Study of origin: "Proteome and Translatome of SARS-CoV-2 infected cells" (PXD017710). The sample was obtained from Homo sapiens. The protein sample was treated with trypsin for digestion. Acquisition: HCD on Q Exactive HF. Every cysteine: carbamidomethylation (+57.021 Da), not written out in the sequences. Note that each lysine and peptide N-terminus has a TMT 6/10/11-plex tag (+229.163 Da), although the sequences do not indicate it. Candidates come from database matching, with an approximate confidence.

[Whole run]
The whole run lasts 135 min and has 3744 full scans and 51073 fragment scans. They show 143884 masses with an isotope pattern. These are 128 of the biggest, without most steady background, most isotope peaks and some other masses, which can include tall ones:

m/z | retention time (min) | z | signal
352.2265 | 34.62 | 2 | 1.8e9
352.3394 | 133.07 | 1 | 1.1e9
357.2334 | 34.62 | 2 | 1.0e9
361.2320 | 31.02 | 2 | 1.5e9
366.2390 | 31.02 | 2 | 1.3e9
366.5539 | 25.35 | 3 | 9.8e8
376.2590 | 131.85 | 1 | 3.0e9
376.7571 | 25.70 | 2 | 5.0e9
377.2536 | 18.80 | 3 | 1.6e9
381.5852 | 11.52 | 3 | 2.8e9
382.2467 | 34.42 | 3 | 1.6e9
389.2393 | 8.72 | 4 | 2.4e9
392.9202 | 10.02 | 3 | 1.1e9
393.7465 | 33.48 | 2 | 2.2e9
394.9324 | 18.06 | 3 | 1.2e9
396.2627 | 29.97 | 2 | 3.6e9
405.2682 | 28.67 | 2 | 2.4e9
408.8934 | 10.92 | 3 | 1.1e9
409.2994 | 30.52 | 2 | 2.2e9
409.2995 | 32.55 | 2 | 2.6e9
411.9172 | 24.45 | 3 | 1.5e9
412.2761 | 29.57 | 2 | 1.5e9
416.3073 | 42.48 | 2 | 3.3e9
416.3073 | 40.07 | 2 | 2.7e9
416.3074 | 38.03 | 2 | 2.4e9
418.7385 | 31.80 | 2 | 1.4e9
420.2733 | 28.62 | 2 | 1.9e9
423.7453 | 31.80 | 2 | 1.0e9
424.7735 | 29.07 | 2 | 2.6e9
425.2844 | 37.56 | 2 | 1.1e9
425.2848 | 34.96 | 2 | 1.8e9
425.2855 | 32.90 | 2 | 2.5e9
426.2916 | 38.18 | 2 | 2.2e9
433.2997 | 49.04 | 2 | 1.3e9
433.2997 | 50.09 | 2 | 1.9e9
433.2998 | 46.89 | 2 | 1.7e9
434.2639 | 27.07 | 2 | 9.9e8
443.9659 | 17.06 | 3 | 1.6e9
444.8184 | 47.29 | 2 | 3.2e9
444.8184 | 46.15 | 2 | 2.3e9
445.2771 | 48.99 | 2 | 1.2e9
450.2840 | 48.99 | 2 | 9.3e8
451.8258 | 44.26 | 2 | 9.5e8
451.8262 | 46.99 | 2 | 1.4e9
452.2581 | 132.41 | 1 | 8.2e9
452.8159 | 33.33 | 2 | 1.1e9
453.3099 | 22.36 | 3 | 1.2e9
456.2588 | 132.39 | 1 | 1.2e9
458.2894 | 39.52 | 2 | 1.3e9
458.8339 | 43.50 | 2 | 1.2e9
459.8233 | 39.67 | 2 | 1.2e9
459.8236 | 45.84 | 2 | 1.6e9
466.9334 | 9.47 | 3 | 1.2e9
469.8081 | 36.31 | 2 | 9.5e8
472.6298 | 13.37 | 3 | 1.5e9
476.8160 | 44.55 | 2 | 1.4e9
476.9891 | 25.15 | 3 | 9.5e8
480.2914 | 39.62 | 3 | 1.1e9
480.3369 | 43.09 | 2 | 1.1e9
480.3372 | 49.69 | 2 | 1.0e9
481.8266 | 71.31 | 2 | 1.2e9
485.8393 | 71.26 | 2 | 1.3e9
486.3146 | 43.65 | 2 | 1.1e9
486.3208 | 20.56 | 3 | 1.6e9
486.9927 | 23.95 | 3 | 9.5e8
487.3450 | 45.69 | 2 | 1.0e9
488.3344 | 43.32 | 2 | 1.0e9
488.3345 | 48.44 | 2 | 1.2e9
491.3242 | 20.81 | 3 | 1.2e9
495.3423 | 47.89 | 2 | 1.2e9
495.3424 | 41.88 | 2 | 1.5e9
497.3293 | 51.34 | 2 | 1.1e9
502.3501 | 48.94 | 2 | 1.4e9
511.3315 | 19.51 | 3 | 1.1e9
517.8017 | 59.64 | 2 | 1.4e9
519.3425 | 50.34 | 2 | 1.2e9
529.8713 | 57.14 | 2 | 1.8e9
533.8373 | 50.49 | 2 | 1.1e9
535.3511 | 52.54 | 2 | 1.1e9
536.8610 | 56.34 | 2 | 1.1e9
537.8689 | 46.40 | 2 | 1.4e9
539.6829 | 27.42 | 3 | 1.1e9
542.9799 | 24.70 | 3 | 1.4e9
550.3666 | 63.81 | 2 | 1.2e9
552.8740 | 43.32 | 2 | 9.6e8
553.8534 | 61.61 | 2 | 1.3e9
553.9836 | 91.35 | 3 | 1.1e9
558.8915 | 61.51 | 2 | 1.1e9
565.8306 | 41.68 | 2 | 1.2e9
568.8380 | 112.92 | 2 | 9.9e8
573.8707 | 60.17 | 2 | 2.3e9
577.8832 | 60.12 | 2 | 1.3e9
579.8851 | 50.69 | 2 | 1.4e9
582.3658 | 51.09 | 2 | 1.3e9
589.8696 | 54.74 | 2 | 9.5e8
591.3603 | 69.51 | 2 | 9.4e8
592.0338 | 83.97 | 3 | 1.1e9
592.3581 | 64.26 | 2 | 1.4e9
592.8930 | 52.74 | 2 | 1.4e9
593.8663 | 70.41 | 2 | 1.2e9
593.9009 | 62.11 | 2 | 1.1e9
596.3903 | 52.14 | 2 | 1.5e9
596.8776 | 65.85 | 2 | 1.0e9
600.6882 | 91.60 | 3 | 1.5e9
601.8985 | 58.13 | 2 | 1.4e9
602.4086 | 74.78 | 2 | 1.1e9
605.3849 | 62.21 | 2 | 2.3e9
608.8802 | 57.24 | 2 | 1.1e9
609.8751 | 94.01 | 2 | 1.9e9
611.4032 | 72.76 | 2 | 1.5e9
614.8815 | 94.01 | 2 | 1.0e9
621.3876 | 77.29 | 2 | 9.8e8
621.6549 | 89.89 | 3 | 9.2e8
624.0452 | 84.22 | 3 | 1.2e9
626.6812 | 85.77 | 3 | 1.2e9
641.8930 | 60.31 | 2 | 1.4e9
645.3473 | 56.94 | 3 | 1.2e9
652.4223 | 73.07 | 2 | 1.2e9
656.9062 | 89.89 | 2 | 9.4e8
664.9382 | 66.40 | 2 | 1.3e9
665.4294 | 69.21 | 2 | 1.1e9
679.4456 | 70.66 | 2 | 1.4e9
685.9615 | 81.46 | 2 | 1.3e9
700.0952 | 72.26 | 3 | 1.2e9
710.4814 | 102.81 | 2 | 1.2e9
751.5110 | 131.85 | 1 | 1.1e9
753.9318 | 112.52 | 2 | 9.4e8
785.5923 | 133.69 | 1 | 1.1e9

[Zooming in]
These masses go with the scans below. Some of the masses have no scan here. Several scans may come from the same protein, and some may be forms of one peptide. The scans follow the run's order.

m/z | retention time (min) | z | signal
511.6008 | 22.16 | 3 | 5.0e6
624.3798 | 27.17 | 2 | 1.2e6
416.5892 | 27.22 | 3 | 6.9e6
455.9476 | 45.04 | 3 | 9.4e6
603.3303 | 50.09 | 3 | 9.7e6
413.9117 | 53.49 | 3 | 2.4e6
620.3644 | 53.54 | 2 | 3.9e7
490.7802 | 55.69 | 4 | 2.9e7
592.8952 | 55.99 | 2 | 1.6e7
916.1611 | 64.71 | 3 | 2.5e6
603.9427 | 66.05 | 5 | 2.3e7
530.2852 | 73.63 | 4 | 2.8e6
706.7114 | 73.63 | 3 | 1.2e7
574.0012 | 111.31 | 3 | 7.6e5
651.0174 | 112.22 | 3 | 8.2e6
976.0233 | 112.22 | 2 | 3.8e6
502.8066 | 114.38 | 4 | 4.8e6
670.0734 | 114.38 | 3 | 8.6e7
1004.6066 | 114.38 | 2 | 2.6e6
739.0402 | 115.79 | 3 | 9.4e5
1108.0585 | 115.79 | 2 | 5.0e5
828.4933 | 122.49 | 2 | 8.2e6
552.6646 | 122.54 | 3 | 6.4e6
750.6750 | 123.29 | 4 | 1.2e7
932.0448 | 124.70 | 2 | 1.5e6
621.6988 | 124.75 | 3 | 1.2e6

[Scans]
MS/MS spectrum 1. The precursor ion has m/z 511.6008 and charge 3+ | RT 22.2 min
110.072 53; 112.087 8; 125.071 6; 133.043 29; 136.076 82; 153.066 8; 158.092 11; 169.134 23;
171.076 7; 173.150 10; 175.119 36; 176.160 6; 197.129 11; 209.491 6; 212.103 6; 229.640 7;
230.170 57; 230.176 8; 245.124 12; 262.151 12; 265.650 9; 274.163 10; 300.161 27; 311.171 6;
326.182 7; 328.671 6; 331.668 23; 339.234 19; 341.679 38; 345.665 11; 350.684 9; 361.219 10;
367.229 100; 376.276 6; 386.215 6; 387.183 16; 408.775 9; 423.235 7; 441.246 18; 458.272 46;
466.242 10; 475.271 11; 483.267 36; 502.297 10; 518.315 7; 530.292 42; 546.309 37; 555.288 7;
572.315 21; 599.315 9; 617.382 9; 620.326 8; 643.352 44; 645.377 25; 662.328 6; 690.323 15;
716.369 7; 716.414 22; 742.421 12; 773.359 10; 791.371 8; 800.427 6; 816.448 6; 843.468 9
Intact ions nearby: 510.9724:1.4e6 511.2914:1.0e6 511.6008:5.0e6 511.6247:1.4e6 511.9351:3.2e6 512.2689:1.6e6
Peak assignments:
m/z 367.229: b1
m/z 136.076: imm Y
m/z 230.170: whole tag
m/z 110.072: imm H
m/z 458.272: y4
m/z 643.352: y6
m/z 530.292: b2
m/z 175.119: y1
m/z 133.043: imm C(cam)
m/z 169.134: PV-CO internal
m/z 572.315: y5
m/z 339.234: a1
m/z 441.246: y4-NH3
m/z 387.183: b4-H2O++
m/z 690.323: b3
m/z 245.124: y2-NH3
m/z 742.421: y7
m/z 262.151: y2
m/z 197.129: PV internal
m/z 345.665: b3++
m/z 158.092: y1-NH3
m/z 773.359: b4-H2O
m/z 502.297: a2
m/z 361.219: y3
m/z 265.650: b2++
m/z 843.468: y8
m/z 791.371: b4
m/z 112.087: imm R-NH3
m/z 555.288: y5-NH3
m/z 229.640: y4++
m/z 311.171: NPV internal
m/z 662.328: a3
m/z 212.103: NP internal
Call: HYCTVANPVSR (very strong)

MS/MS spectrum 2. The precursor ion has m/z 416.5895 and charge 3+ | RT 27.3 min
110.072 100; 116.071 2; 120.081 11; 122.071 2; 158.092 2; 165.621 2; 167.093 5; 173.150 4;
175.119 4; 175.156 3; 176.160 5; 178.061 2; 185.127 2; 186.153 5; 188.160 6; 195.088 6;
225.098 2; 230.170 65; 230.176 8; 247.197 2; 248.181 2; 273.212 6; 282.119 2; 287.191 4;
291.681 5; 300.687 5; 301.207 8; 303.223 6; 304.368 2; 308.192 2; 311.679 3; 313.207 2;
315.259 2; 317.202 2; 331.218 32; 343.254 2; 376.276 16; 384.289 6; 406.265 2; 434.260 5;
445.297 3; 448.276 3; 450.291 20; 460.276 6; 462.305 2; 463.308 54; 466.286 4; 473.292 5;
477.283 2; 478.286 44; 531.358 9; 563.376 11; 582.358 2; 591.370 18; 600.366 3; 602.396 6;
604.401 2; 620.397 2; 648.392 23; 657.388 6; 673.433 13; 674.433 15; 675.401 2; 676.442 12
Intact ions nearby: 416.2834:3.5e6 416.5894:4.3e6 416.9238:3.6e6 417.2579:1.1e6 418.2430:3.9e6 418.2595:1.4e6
Peak assignments:
m/z 110.072: imm H
m/z 230.170: whole tag
m/z 463.308: y2
m/z 478.286: b2
m/z 331.218: b1
m/z 648.392: b4
m/z 450.291: a2
m/z 591.370: b3
m/z 376.276: y1
m/z 120.081: imm F
m/z 563.376: a3
m/z 303.223: a1
m/z 657.388: y4
m/z 460.276: b2-H2O
m/z 195.088: GH internal
m/z 291.681: y3-H2O++
m/z 300.687: y3++
m/z 167.093: GH-CO internal
m/z 600.366: y3
m/z 445.297: y2-H2O
m/z 225.098: HS internal
m/z 582.358: y3-H2O
m/z 620.397: a4
m/z 282.119: GHS internal
Call: TFIGHSK (very strong)

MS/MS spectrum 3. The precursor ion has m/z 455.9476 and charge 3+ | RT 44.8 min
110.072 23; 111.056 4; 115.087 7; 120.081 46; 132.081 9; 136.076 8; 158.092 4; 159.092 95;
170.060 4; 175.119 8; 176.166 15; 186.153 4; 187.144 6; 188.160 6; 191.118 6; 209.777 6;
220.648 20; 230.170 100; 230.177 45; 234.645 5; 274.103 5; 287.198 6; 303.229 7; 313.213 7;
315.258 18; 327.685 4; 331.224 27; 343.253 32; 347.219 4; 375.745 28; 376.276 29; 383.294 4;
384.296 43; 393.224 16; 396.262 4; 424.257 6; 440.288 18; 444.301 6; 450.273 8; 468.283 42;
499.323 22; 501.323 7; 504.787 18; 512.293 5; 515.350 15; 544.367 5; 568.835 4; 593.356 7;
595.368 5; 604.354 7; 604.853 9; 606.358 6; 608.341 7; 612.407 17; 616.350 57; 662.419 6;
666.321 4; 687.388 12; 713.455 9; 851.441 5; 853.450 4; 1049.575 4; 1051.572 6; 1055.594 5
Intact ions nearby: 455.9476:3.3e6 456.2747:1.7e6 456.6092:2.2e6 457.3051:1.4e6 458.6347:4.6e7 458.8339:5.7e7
Peak assignments:
m/z 230.170: whole tag
m/z 616.350: b4
m/z 120.081: imm F
m/z 343.253: b1
m/z 376.276: y1
m/z 375.745: y4++
m/z 315.258: a1
m/z 515.350: y2-NH3
m/z 687.388: b5
m/z 450.273: parent-NH3+++
m/z 501.323: b3
m/z 424.257: y5-H2O++
m/z 662.419: y3-NH3
m/z 444.301: b2
m/z 274.103: TGD internal
m/z 512.293: y7++
Call: LTGDAFRK (very strong)

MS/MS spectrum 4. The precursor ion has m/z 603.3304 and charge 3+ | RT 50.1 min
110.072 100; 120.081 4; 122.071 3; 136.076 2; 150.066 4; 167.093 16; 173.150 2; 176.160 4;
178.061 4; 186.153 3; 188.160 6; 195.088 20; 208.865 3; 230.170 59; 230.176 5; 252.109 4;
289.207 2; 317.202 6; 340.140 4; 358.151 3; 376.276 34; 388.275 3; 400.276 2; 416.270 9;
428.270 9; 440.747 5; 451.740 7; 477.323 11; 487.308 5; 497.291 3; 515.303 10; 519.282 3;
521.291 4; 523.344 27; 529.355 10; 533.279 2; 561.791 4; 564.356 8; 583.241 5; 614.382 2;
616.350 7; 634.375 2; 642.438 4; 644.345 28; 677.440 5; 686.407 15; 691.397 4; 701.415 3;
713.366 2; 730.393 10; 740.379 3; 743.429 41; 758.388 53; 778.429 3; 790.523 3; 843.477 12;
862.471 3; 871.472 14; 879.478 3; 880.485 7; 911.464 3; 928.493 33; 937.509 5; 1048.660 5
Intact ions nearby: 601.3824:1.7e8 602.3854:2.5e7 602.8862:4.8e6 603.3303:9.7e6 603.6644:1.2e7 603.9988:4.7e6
Peak assignments:
m/z 110.072: imm H
m/z 230.170: whole tag
m/z 758.388: b5
m/z 743.429: y4
m/z 376.276: y1
m/z 928.493: b7
m/z 644.345: b4
m/z 523.344: y2
m/z 195.088: GH internal
m/z 167.093: GH-CO internal
m/z 686.407: y3
m/z 871.472: b6
m/z 843.477: a6
m/z 730.393: a5
m/z 515.303: b3
m/z 428.270: b2
m/z 616.350: a4
m/z 880.485: y5
m/z 937.509: y6
m/z 440.747: y5++
m/z 487.308: a3
m/z 120.081: imm F
m/z 252.109: GHG internal
m/z 561.791: b9++
m/z 497.291: b3-H2O
m/z 911.464: b7-NH3
m/z 358.151: HGY internal
m/z 740.379: b5-H2O
m/z 400.276: a2
m/z 136.076: imm Y
m/z 533.279: b8++
Call: PTSENLGHGYFK (very strong)

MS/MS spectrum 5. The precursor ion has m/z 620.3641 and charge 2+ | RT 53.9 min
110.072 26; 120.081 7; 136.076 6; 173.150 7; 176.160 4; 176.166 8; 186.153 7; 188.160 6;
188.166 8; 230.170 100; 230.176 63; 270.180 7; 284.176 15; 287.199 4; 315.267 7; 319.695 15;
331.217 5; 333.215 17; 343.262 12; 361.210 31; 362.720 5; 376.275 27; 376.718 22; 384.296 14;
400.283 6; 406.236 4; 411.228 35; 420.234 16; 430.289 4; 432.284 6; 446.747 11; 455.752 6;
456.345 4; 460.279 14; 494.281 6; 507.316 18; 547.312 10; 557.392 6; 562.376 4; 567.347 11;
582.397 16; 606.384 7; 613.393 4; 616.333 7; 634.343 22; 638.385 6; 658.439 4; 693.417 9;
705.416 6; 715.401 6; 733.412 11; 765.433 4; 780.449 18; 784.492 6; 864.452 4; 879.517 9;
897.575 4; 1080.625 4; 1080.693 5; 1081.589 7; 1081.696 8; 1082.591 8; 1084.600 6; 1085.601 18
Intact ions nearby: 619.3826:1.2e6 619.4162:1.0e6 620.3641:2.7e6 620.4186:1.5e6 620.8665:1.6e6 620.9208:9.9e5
Peak assignments:
m/z 230.170: whole tag
m/z 361.210: b1
m/z 376.275: y1
m/z 634.343: b4
m/z 780.449: y5
m/z 507.316: y2
m/z 333.215: a1
m/z 460.279: b2
m/z 733.412: b5
m/z 547.312: b3
m/z 879.517: y6
m/z 693.417: y4
m/z 606.384: y3
m/z 616.333: b4-H2O
m/z 715.401: b5-H2O
m/z 705.416: a5
m/z 432.284: a2
m/z 864.452: b6
Call: MVSSVMK (very strong)

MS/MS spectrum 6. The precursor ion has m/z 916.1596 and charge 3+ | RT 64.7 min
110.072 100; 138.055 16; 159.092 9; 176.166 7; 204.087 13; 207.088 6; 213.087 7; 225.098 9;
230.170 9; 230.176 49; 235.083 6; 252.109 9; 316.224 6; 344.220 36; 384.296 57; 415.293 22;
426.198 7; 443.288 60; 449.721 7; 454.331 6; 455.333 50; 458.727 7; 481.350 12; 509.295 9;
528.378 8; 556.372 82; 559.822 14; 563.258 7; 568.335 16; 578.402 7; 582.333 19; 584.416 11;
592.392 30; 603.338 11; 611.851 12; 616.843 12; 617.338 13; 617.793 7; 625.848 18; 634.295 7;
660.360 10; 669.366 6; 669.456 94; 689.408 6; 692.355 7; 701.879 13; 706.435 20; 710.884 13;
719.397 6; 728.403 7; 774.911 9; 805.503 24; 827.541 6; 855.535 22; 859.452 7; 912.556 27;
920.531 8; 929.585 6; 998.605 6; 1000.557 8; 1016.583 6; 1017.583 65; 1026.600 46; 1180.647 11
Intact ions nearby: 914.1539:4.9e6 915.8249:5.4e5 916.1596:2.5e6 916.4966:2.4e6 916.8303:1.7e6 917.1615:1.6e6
Peak assignments: -
Call: none found

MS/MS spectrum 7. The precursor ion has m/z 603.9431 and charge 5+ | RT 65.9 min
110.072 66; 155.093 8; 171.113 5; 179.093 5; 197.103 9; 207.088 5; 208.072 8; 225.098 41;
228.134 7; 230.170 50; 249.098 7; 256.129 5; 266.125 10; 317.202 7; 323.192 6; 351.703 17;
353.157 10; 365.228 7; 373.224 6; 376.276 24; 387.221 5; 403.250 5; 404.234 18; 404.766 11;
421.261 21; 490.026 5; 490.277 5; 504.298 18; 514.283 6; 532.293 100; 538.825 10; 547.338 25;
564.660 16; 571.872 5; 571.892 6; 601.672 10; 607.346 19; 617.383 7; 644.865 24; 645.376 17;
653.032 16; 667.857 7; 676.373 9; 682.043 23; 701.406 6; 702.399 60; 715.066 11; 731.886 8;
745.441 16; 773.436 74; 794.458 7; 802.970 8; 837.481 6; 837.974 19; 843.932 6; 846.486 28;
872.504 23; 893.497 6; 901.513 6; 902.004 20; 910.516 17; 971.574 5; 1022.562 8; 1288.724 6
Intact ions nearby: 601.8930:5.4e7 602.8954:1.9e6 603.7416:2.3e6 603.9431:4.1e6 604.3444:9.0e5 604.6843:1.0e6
Peak assignments:
m/z 532.293: b3
m/z 773.436: b6
m/z 110.072: imm H
m/z 702.399: b5
m/z 230.170: whole tag
m/z 225.098: SH internal
m/z 846.486: y12++
m/z 547.338: y6++
m/z 376.276: y1
m/z 644.865: y8-NH3++
m/z 682.043: y15+++
m/z 872.504: b7
m/z 902.004: y13-NH3++
m/z 607.346: y13+++
m/z 837.974: y12-NH3++
m/z 504.298: a3
m/z 404.234: b2
m/z 645.376: b4
m/z 910.516: y13++
m/z 745.441: a6
m/z 564.660: y12+++
m/z 653.032: y14+++
m/z 715.066: y16+++
m/z 404.766: y4++
m/z 266.125: HQ internal
m/z 538.825: y6-NH3++
m/z 353.157: SHQ internal
m/z 197.103: SH-CO internal
m/z 1022.562: y15++
m/z 802.970: y11++
m/z 317.202: b1
m/z 794.458: y11-NH3++
m/z 365.228: y6+++
m/z 617.383: a4
m/z 228.134: GAV internal
m/z 514.283: b3-H2O
m/z 701.406: y9-NH3++
m/z 1288.724: y8-NH3
m/z 901.513: y13-H2O++
m/z 837.481: y12-H2O++
m/z 387.221: SSVI internal
m/z 171.113: IG internal
m/z 207.088: SH-H2O internal
m/z 971.574: b8
Call: SSQIGAVVSHQSSVIPDREYLRK at M+1 (very strong)

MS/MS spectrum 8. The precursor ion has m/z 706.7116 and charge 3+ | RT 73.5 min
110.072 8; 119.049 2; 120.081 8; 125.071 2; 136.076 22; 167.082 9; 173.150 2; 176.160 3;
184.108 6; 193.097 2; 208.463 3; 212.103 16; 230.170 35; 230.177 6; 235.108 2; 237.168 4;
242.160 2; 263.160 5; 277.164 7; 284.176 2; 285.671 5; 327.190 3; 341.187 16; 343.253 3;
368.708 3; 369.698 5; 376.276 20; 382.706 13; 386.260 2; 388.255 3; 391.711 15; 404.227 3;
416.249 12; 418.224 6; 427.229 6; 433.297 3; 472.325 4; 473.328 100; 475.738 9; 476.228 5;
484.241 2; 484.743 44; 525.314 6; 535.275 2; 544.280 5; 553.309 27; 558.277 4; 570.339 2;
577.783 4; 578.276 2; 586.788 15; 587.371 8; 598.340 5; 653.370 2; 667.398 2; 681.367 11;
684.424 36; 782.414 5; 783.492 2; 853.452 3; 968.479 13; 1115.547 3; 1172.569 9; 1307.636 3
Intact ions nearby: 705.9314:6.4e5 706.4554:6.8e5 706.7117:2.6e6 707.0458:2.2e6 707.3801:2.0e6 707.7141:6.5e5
Peak assignments:
m/z 473.328: y2
m/z 484.743: b6++
m/z 684.424: y4
m/z 230.170: whole tag
m/z 553.309: b2
m/z 136.076: imm Y
m/z 376.276: y1
m/z 212.103: PN internal
m/z 341.187: b3++
m/z 391.711: b4++
m/z 586.788: b8++
m/z 382.706: b4-H2O++
m/z 968.479: b6
m/z 416.249: b1
m/z 681.367: b3
m/z 1172.569: b8
m/z 475.738: b6-H2O++
m/z 120.081: imm F
m/z 587.371: y3
m/z 110.072: imm H
m/z 184.108: PN-CO internal
m/z 427.229: b5++
m/z 418.224: b5-H2O++
m/z 525.314: a2
m/z 476.228: b6-NH3++
m/z 782.414: b4
m/z 558.277: b7++
m/z 237.168: y2++
m/z 577.783: b8-H2O++
m/z 388.255: a1
m/z 853.452: b5
m/z 1115.547: b7
m/z 653.370: a3
m/z 578.276: b8-NH3++
m/z 570.339: y3-NH3
m/z 667.398: y4-NH3
m/z 783.492: y5
Call: WHQTADFGYVPNPK (very strong)

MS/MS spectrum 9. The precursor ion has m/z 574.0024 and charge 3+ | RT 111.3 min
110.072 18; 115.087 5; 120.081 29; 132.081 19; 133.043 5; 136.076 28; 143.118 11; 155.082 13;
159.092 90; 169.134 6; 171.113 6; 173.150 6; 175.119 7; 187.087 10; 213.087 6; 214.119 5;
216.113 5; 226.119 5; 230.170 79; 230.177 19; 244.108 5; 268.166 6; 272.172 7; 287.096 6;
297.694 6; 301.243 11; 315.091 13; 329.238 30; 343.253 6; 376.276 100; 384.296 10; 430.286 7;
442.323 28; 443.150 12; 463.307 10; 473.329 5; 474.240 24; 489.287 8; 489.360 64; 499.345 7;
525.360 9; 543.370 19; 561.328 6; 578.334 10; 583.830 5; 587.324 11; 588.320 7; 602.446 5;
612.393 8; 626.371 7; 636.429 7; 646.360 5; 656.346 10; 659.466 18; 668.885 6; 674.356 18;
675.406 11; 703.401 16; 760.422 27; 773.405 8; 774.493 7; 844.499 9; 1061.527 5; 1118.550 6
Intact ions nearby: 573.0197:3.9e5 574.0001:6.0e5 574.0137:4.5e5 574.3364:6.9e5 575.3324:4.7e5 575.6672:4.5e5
Peak assignments:
m/z 376.276: y1
m/z 159.092: imm W
m/z 230.170: whole tag
m/z 489.360: y2
m/z 329.238: b1
m/z 442.323: b2
m/z 760.422: b5
m/z 543.370: b3
m/z 659.466: y4
m/z 703.401: b4
m/z 301.243: a1
m/z 143.118: GL-CO internal
m/z 675.406: a4
m/z 525.360: b3-H2O
m/z 774.493: y5
m/z 1118.550: b8
m/z 171.113: GL internal
m/z 1061.527: b7
m/z 244.108: GW internal
m/z 216.113: GW-CO internal
m/z 602.446: y3
m/z 133.043: imm C(cam)
Call: VITCGWDGLIK (very strong)

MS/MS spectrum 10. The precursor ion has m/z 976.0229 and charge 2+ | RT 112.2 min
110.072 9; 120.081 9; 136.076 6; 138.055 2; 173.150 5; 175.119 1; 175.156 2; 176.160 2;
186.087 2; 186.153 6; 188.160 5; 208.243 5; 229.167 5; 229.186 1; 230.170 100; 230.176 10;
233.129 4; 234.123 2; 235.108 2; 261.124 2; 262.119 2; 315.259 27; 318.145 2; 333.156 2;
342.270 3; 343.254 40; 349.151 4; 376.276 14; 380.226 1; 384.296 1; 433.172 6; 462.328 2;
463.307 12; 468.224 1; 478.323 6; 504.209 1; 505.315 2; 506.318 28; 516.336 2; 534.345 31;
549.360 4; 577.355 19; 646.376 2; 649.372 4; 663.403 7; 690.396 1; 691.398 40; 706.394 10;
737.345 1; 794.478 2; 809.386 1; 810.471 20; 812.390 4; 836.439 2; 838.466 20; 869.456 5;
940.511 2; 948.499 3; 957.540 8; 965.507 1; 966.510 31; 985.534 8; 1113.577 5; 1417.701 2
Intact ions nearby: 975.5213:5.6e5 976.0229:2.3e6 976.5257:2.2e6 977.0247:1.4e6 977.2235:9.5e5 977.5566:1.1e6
Peak assignments:
m/z 230.170: whole tag
m/z 691.398: b4
m/z 343.254: b1
m/z 966.510: y7
m/z 534.345: y3
m/z 506.318: b2
m/z 315.259: a1
m/z 838.466: b5
m/z 810.471: a5
m/z 577.355: b3
m/z 376.276: y1
m/z 463.307: y2
m/z 706.394: y5
m/z 120.081: imm F
m/z 957.540: a6
m/z 985.534: b6
m/z 663.403: a4
m/z 433.172: PYGD internal
m/z 136.076: imm Y
m/z 478.323: a2
m/z 1113.577: y8
m/z 869.456: y6
m/z 349.151: YAN internal
m/z 649.372: y4
m/z 233.129: PY-CO internal
m/z 549.360: a3
m/z 948.499: y7-H2O
m/z 235.108: YA internal
m/z 186.087: AN internal
m/z 234.123: NF-CO internal
m/z 262.119: NF internal
m/z 333.156: ANF internal
m/z 261.124: PY internal
m/z 318.145: PYG internal
m/z 1417.701: b10
m/z 516.336: y3-H2O
m/z 504.209: PYGDA internal
Call: IYANFFPYGDASK (very strong)

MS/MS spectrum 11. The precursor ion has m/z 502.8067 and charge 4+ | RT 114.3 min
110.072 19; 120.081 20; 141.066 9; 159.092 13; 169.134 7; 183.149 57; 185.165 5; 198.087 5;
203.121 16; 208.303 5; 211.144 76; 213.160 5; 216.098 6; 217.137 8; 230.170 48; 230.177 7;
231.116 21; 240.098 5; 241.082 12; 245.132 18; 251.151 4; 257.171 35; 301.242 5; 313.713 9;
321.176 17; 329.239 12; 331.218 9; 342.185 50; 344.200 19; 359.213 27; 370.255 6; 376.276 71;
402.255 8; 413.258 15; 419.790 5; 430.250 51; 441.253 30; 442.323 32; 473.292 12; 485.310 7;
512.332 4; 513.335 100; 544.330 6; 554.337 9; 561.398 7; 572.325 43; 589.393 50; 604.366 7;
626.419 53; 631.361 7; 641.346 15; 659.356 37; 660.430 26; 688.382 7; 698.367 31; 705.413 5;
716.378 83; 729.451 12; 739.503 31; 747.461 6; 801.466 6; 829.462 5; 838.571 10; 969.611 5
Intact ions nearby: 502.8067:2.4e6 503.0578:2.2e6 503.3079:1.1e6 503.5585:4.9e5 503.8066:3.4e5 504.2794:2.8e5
Peak assignments:
m/z 513.335: y2
m/z 716.378: b6
m/z 211.144: LP internal
m/z 376.276: y1
m/z 183.149: LP-CO internal
m/z 626.419: y3
m/z 430.250: b2
m/z 342.185: PLM internal
m/z 230.170: whole tag
m/z 572.325: b4
m/z 659.356: b5
m/z 257.171: y2++
m/z 698.367: b6-H2O
m/z 739.503: y4
m/z 441.253: PLMV internal
m/z 359.213: b1
m/z 231.116: MV internal
m/z 344.200: LMV internal
m/z 110.072: imm H
m/z 245.132: LM internal
m/z 203.121: MV-CO internal
m/z 413.258: y14++++
m/z 641.346: b5-H2O
m/z 473.292: a3
m/z 838.571: y5
m/z 331.218: a1
m/z 313.713: y3++
m/z 554.337: PLMVI internal
m/z 217.137: LM-CO internal
m/z 402.255: a2
m/z 688.382: a6
m/z 485.310: y6++
m/z 631.361: a5
m/z 370.255: y4++
m/z 216.098: ASG internal
m/z 801.466: a7
m/z 544.330: a4
m/z 185.165: VI-CO internal
m/z 213.160: VI internal
m/z 829.462: b7
m/z 969.611: y6
m/z 419.790: y5++
m/z 198.087: ASG-H2O internal
m/z 251.151: IH internal
Call: EAAASGLPLMVIIHK (very strong)

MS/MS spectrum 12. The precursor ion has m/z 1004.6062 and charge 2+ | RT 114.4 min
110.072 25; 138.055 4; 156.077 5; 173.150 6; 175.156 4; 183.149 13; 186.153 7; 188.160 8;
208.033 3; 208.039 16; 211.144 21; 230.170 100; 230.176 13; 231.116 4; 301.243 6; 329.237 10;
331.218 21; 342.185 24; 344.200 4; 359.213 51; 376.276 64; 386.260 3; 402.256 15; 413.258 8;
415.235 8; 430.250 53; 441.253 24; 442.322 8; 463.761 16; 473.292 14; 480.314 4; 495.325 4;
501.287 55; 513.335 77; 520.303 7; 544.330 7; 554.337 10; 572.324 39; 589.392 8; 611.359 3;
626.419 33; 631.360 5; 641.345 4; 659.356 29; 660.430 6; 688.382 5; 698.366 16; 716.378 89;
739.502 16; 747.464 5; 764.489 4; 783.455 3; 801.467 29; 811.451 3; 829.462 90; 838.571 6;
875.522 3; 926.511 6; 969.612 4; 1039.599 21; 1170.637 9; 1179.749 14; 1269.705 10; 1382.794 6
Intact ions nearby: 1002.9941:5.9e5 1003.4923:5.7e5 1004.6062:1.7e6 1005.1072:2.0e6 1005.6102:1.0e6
Same neutral mass as scan 11, at another charge and at about the same time. The peaks in common include that scan's b6, b7, y1, y2, y3, y4, y5 and y6.
Peak assignments:
m/z 230.170: whole tag
m/z 829.462: b7
m/z 716.378: b6
m/z 513.335: y2
m/z 376.276: y1
m/z 501.287: b3
m/z 430.250: b2
m/z 359.213: b1
m/z 572.324: b4
m/z 626.419: y3
m/z 659.356: b5
m/z 801.467: a7
m/z 110.072: imm H
m/z 441.253: PLMV internal
m/z 342.185: PLM internal
m/z 331.218: a1
m/z 211.144: LP internal
m/z 1039.599: b9
m/z 698.366: b6-H2O
m/z 739.502: y4
m/z 402.256: a2
m/z 1179.749: y8
m/z 473.292: a3
m/z 183.149: LP-CO internal
m/z 554.337: PLMVI internal
m/z 1269.705: b11
m/z 1170.637: b10
m/z 544.330: a4
m/z 1382.794: b12
m/z 926.511: b8
m/z 838.571: y5
m/z 688.382: a6
m/z 631.360: a5
m/z 641.345: b5-H2O
m/z 344.200: LMV internal
m/z 969.612: y6
m/z 495.325: y2-H2O
m/z 231.116: MV internal
m/z 811.451: b7-H2O
Call: EAAASGLPLMVIIHK (very strong)

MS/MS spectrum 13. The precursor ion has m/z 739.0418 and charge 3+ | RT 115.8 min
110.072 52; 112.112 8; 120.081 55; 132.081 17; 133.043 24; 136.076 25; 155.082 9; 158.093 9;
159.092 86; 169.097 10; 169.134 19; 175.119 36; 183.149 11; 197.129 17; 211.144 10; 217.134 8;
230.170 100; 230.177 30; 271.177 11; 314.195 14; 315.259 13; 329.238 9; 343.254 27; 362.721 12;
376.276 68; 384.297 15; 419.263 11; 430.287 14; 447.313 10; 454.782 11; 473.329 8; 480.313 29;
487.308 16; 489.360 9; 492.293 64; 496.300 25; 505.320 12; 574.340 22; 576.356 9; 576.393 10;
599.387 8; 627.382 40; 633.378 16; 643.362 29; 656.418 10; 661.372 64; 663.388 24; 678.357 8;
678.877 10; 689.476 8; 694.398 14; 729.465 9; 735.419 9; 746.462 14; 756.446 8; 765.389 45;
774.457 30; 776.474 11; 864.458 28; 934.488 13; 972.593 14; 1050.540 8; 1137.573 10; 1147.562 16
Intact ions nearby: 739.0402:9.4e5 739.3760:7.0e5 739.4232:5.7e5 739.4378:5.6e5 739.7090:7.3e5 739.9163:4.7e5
Peak assignments:
m/z 230.170: whole tag
m/z 159.092: imm W
m/z 492.293: y4
m/z 661.372: b5
m/z 120.081: imm F
m/z 765.389: y7
m/z 175.119: y1
m/z 774.457: b6
m/z 643.362: b5-H2O
m/z 864.458: y8
m/z 343.254: b1
m/z 133.043: imm C(cam)
m/z 574.340: b4
m/z 633.378: a5
m/z 487.308: b3
m/z 1147.562: b10-H2O
m/z 430.287: b2
m/z 746.462: a6
m/z 934.488: b7
m/z 315.259: a1
m/z 271.177: y2-NH3
m/z 1137.573: y10
m/z 158.093: y1-NH3
m/z 1050.540: y9
m/z 756.446: b6-H2O
m/z 678.357: y6
Call: LSGSSLCSGSWVSADGFLR (very strong)
Likely also present: IHFPLATYAPVISAEK/3 at m/z 739.10, with y1 376.276, b2 480.313, y2 505.320, y3 576.356, b3 627.382, y4 663.388, y5 776.474, y7 972.593

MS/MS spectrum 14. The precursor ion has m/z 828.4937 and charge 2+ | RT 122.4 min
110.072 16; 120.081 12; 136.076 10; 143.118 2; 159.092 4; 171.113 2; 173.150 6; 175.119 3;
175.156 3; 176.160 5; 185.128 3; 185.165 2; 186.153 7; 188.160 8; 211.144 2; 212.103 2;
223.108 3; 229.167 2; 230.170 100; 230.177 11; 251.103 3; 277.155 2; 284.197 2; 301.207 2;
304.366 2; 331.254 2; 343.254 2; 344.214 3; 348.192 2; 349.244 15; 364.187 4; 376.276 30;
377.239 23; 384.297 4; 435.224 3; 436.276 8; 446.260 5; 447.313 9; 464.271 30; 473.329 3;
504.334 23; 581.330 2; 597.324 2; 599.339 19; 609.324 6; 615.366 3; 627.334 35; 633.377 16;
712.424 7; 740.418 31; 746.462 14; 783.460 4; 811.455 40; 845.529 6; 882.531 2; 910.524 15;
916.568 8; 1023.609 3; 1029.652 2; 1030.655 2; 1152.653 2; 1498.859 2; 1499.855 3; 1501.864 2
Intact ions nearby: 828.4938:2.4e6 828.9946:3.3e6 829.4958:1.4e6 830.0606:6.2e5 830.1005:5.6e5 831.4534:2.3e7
Peak assignments:
m/z 230.170: whole tag
m/z 811.455: b5
m/z 627.334: b3
m/z 740.418: b4
m/z 464.271: b2
m/z 376.276: y1
m/z 504.334: y3
m/z 377.239: b1
m/z 599.339: a3
m/z 633.377: y4
m/z 349.244: a1
m/z 910.524: b6
m/z 746.462: y5
m/z 120.081: imm F
m/z 136.076: imm Y
m/z 447.313: y2
m/z 436.276: a2
m/z 916.568: y7
m/z 712.424: a4
m/z 609.324: b3-H2O
m/z 845.529: y6
m/z 446.260: b2-H2O
m/z 364.187: SYL internal
m/z 783.460: a5
m/z 615.366: y4-H2O
m/z 251.103: SY internal
m/z 435.224: SYLA internal
m/z 1023.609: b7
m/z 185.128: LA internal
m/z 223.108: SY-CO internal
m/z 1030.655: y8 13C
m/z 882.531: a6
m/z 143.118: AV-CO internal
m/z 1029.652: y8
m/z 1152.653: b8
m/z 284.197: LAV internal
m/z 348.192: YLA internal
m/z 171.113: AV internal
m/z 277.155: YL internal
Call: FSYLAVIEGAK (very strong)

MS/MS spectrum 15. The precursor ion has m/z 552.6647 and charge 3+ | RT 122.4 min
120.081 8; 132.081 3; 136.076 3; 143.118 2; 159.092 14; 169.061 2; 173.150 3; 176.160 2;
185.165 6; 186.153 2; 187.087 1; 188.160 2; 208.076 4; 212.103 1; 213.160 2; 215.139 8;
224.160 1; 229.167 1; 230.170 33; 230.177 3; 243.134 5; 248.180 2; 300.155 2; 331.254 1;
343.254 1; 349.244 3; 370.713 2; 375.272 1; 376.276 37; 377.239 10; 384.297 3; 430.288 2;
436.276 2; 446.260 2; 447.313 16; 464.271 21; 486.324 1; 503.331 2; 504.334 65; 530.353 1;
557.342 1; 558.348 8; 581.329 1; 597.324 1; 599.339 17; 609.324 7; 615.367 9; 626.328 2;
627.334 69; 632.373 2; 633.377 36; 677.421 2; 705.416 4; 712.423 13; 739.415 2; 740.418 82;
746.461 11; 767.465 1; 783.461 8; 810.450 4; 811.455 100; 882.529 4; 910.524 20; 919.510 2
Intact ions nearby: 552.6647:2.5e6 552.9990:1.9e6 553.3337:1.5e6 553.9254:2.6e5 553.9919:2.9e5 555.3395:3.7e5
Same neutral mass as scan 14, at another charge and at about the same time. The peaks in common include scan 14's b4, b5, b6, y1, y2, y3, y4 and y5.
Peak assignments:
m/z 811.455: b5
m/z 740.418: b4
m/z 627.334: b3
m/z 504.334: y3
m/z 376.276: y1
m/z 633.377: y4
m/z 230.170: whole tag
m/z 464.271: b2
m/z 910.524: b6
m/z 599.339: a3
m/z 447.313: y2
m/z 712.423: a4
m/z 746.461: y5
m/z 377.239: b1
m/z 615.367: y4-H2O
m/z 783.461: a5
m/z 215.139: IE-CO internal
m/z 120.081: imm F
m/z 609.324: b3-H2O
m/z 185.165: VI-CO internal
m/z 243.134: IE internal
m/z 882.529: a6
m/z 136.076: imm Y
m/z 349.244: a1
m/z 446.260: b2-H2O
m/z 436.276: a2
m/z 213.160: VI internal
m/z 430.288: y2-NH3
m/z 300.155: IEG internal
m/z 486.324: y3-H2O
m/z 224.160: y2++
Call: FSYLAVIEGAK (very strong)

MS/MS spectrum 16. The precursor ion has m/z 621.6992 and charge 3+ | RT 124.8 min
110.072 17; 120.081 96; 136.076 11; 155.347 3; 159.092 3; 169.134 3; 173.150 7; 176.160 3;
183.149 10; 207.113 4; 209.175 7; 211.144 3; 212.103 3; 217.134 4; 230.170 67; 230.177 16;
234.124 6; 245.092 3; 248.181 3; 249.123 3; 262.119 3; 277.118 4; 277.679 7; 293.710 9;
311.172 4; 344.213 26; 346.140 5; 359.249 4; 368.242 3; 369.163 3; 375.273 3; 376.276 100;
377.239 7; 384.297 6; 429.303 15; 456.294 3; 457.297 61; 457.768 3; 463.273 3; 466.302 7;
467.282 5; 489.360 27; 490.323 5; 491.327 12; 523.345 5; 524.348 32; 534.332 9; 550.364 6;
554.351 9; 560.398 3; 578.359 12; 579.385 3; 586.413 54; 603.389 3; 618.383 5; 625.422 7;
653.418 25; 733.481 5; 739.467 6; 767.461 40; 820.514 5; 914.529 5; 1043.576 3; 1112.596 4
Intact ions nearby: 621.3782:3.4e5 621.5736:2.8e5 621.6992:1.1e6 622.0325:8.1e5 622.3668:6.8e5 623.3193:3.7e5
Peak assignments:
m/z 376.276: y1
m/z 120.081: imm F
m/z 230.170: whole tag
m/z 457.297: b2
m/z 586.413: y3
m/z 767.461: b5
m/z 489.360: y2
m/z 344.213: b1
m/z 653.418: b4
m/z 429.303: a2
m/z 183.149: LP-CO internal
m/z 554.351: b3
m/z 293.710: y3++
m/z 625.422: a4
m/z 739.467: a5
m/z 234.124: NF-CO internal
m/z 820.514: y5
m/z 914.529: b6
m/z 733.481: y4
m/z 1112.596: b8-H2O
m/z 311.172: PVN internal
m/z 359.249: y1-NH3
m/z 277.118: FE internal
m/z 211.144: LP internal
m/z 262.119: NF internal
m/z 249.123: FE-CO internal
m/z 1043.576: b7
Call: NLPVNFESFPLK (very strong)

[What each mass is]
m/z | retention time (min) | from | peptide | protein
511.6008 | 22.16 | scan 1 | HYCTVANPVSR | MVP
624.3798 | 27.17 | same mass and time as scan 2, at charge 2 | TFIGHSK | CDC40
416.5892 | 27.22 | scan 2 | TFIGHSK | CDC40
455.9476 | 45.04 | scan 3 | LTGDAFRK | TXNDC12
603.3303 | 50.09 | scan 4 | PTSENLGHGYFK | SIAE
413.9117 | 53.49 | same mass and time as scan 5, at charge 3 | MVSSVMK | HPCA (or a close relative)
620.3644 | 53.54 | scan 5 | MVSSVMK | HPCA (or a close relative)
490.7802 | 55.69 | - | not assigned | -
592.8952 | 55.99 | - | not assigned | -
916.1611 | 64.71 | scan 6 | not assigned | -
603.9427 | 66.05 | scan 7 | SSQIGAVVSHQSSVIPDREYLRK at M+1 | PNPO
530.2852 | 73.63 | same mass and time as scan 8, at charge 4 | WHQTADFGYVPNPK | SIAE
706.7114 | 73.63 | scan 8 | WHQTADFGYVPNPK | SIAE
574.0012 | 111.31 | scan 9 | VITCGWDGLIK | CDC40
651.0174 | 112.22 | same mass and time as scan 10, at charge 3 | IYANFFPYGDASK | HPCA (or a close relative)
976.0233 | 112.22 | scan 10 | IYANFFPYGDASK | HPCA (or a close relative)
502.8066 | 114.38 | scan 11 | EAAASGLPLMVIIHK | TXNDC12
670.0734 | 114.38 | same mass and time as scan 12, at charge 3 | EAAASGLPLMVIIHK | TXNDC12
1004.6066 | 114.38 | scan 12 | EAAASGLPLMVIIHK | TXNDC12
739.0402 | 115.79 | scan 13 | LSGSSLCSGSWVSADGFLR | PRPF40A
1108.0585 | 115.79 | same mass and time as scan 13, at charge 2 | LSGSSLCSGSWVSADGFLR | PRPF40A
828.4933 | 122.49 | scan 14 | FSYLAVIEGAK | PTPN1
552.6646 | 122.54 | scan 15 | FSYLAVIEGAK | PTPN1
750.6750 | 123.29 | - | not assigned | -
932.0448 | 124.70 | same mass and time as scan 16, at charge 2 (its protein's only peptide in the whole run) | NLPVNFESFPLK | STAU1 (rests on one peptide)
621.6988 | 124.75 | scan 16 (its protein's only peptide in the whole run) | NLPVNFESFPLK | STAU1 (rests on one peptide)

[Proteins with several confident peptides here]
- Scans 2 and 9: 2 peptides of Pre-mRNA-processing factor 17 (CDC40, O60508). These scans cover residues 327-333 and 566-576 of its 579 residues.
- Scans 3, 11 and 12: 2 peptides of Thioredoxin domain-containing protein 12 (TXNDC12, O95881). These scans cover residues 49-63 and 158-165 of its 172 residues.
- Scans 4 and 8: 2 peptides of Sialate O-acetylesterase (SIAE, Q9HAT2). These scans cover residues 179-190 and 341-354 of its 523 residues.
- Scans 5 and 10: 2 peptides of Neuron-specific calcium-binding protein hippocalcin (HPCA, P84074). These scans cover residues 51-63 and 131-137 of its 193 residues. Each could also come from a close relative.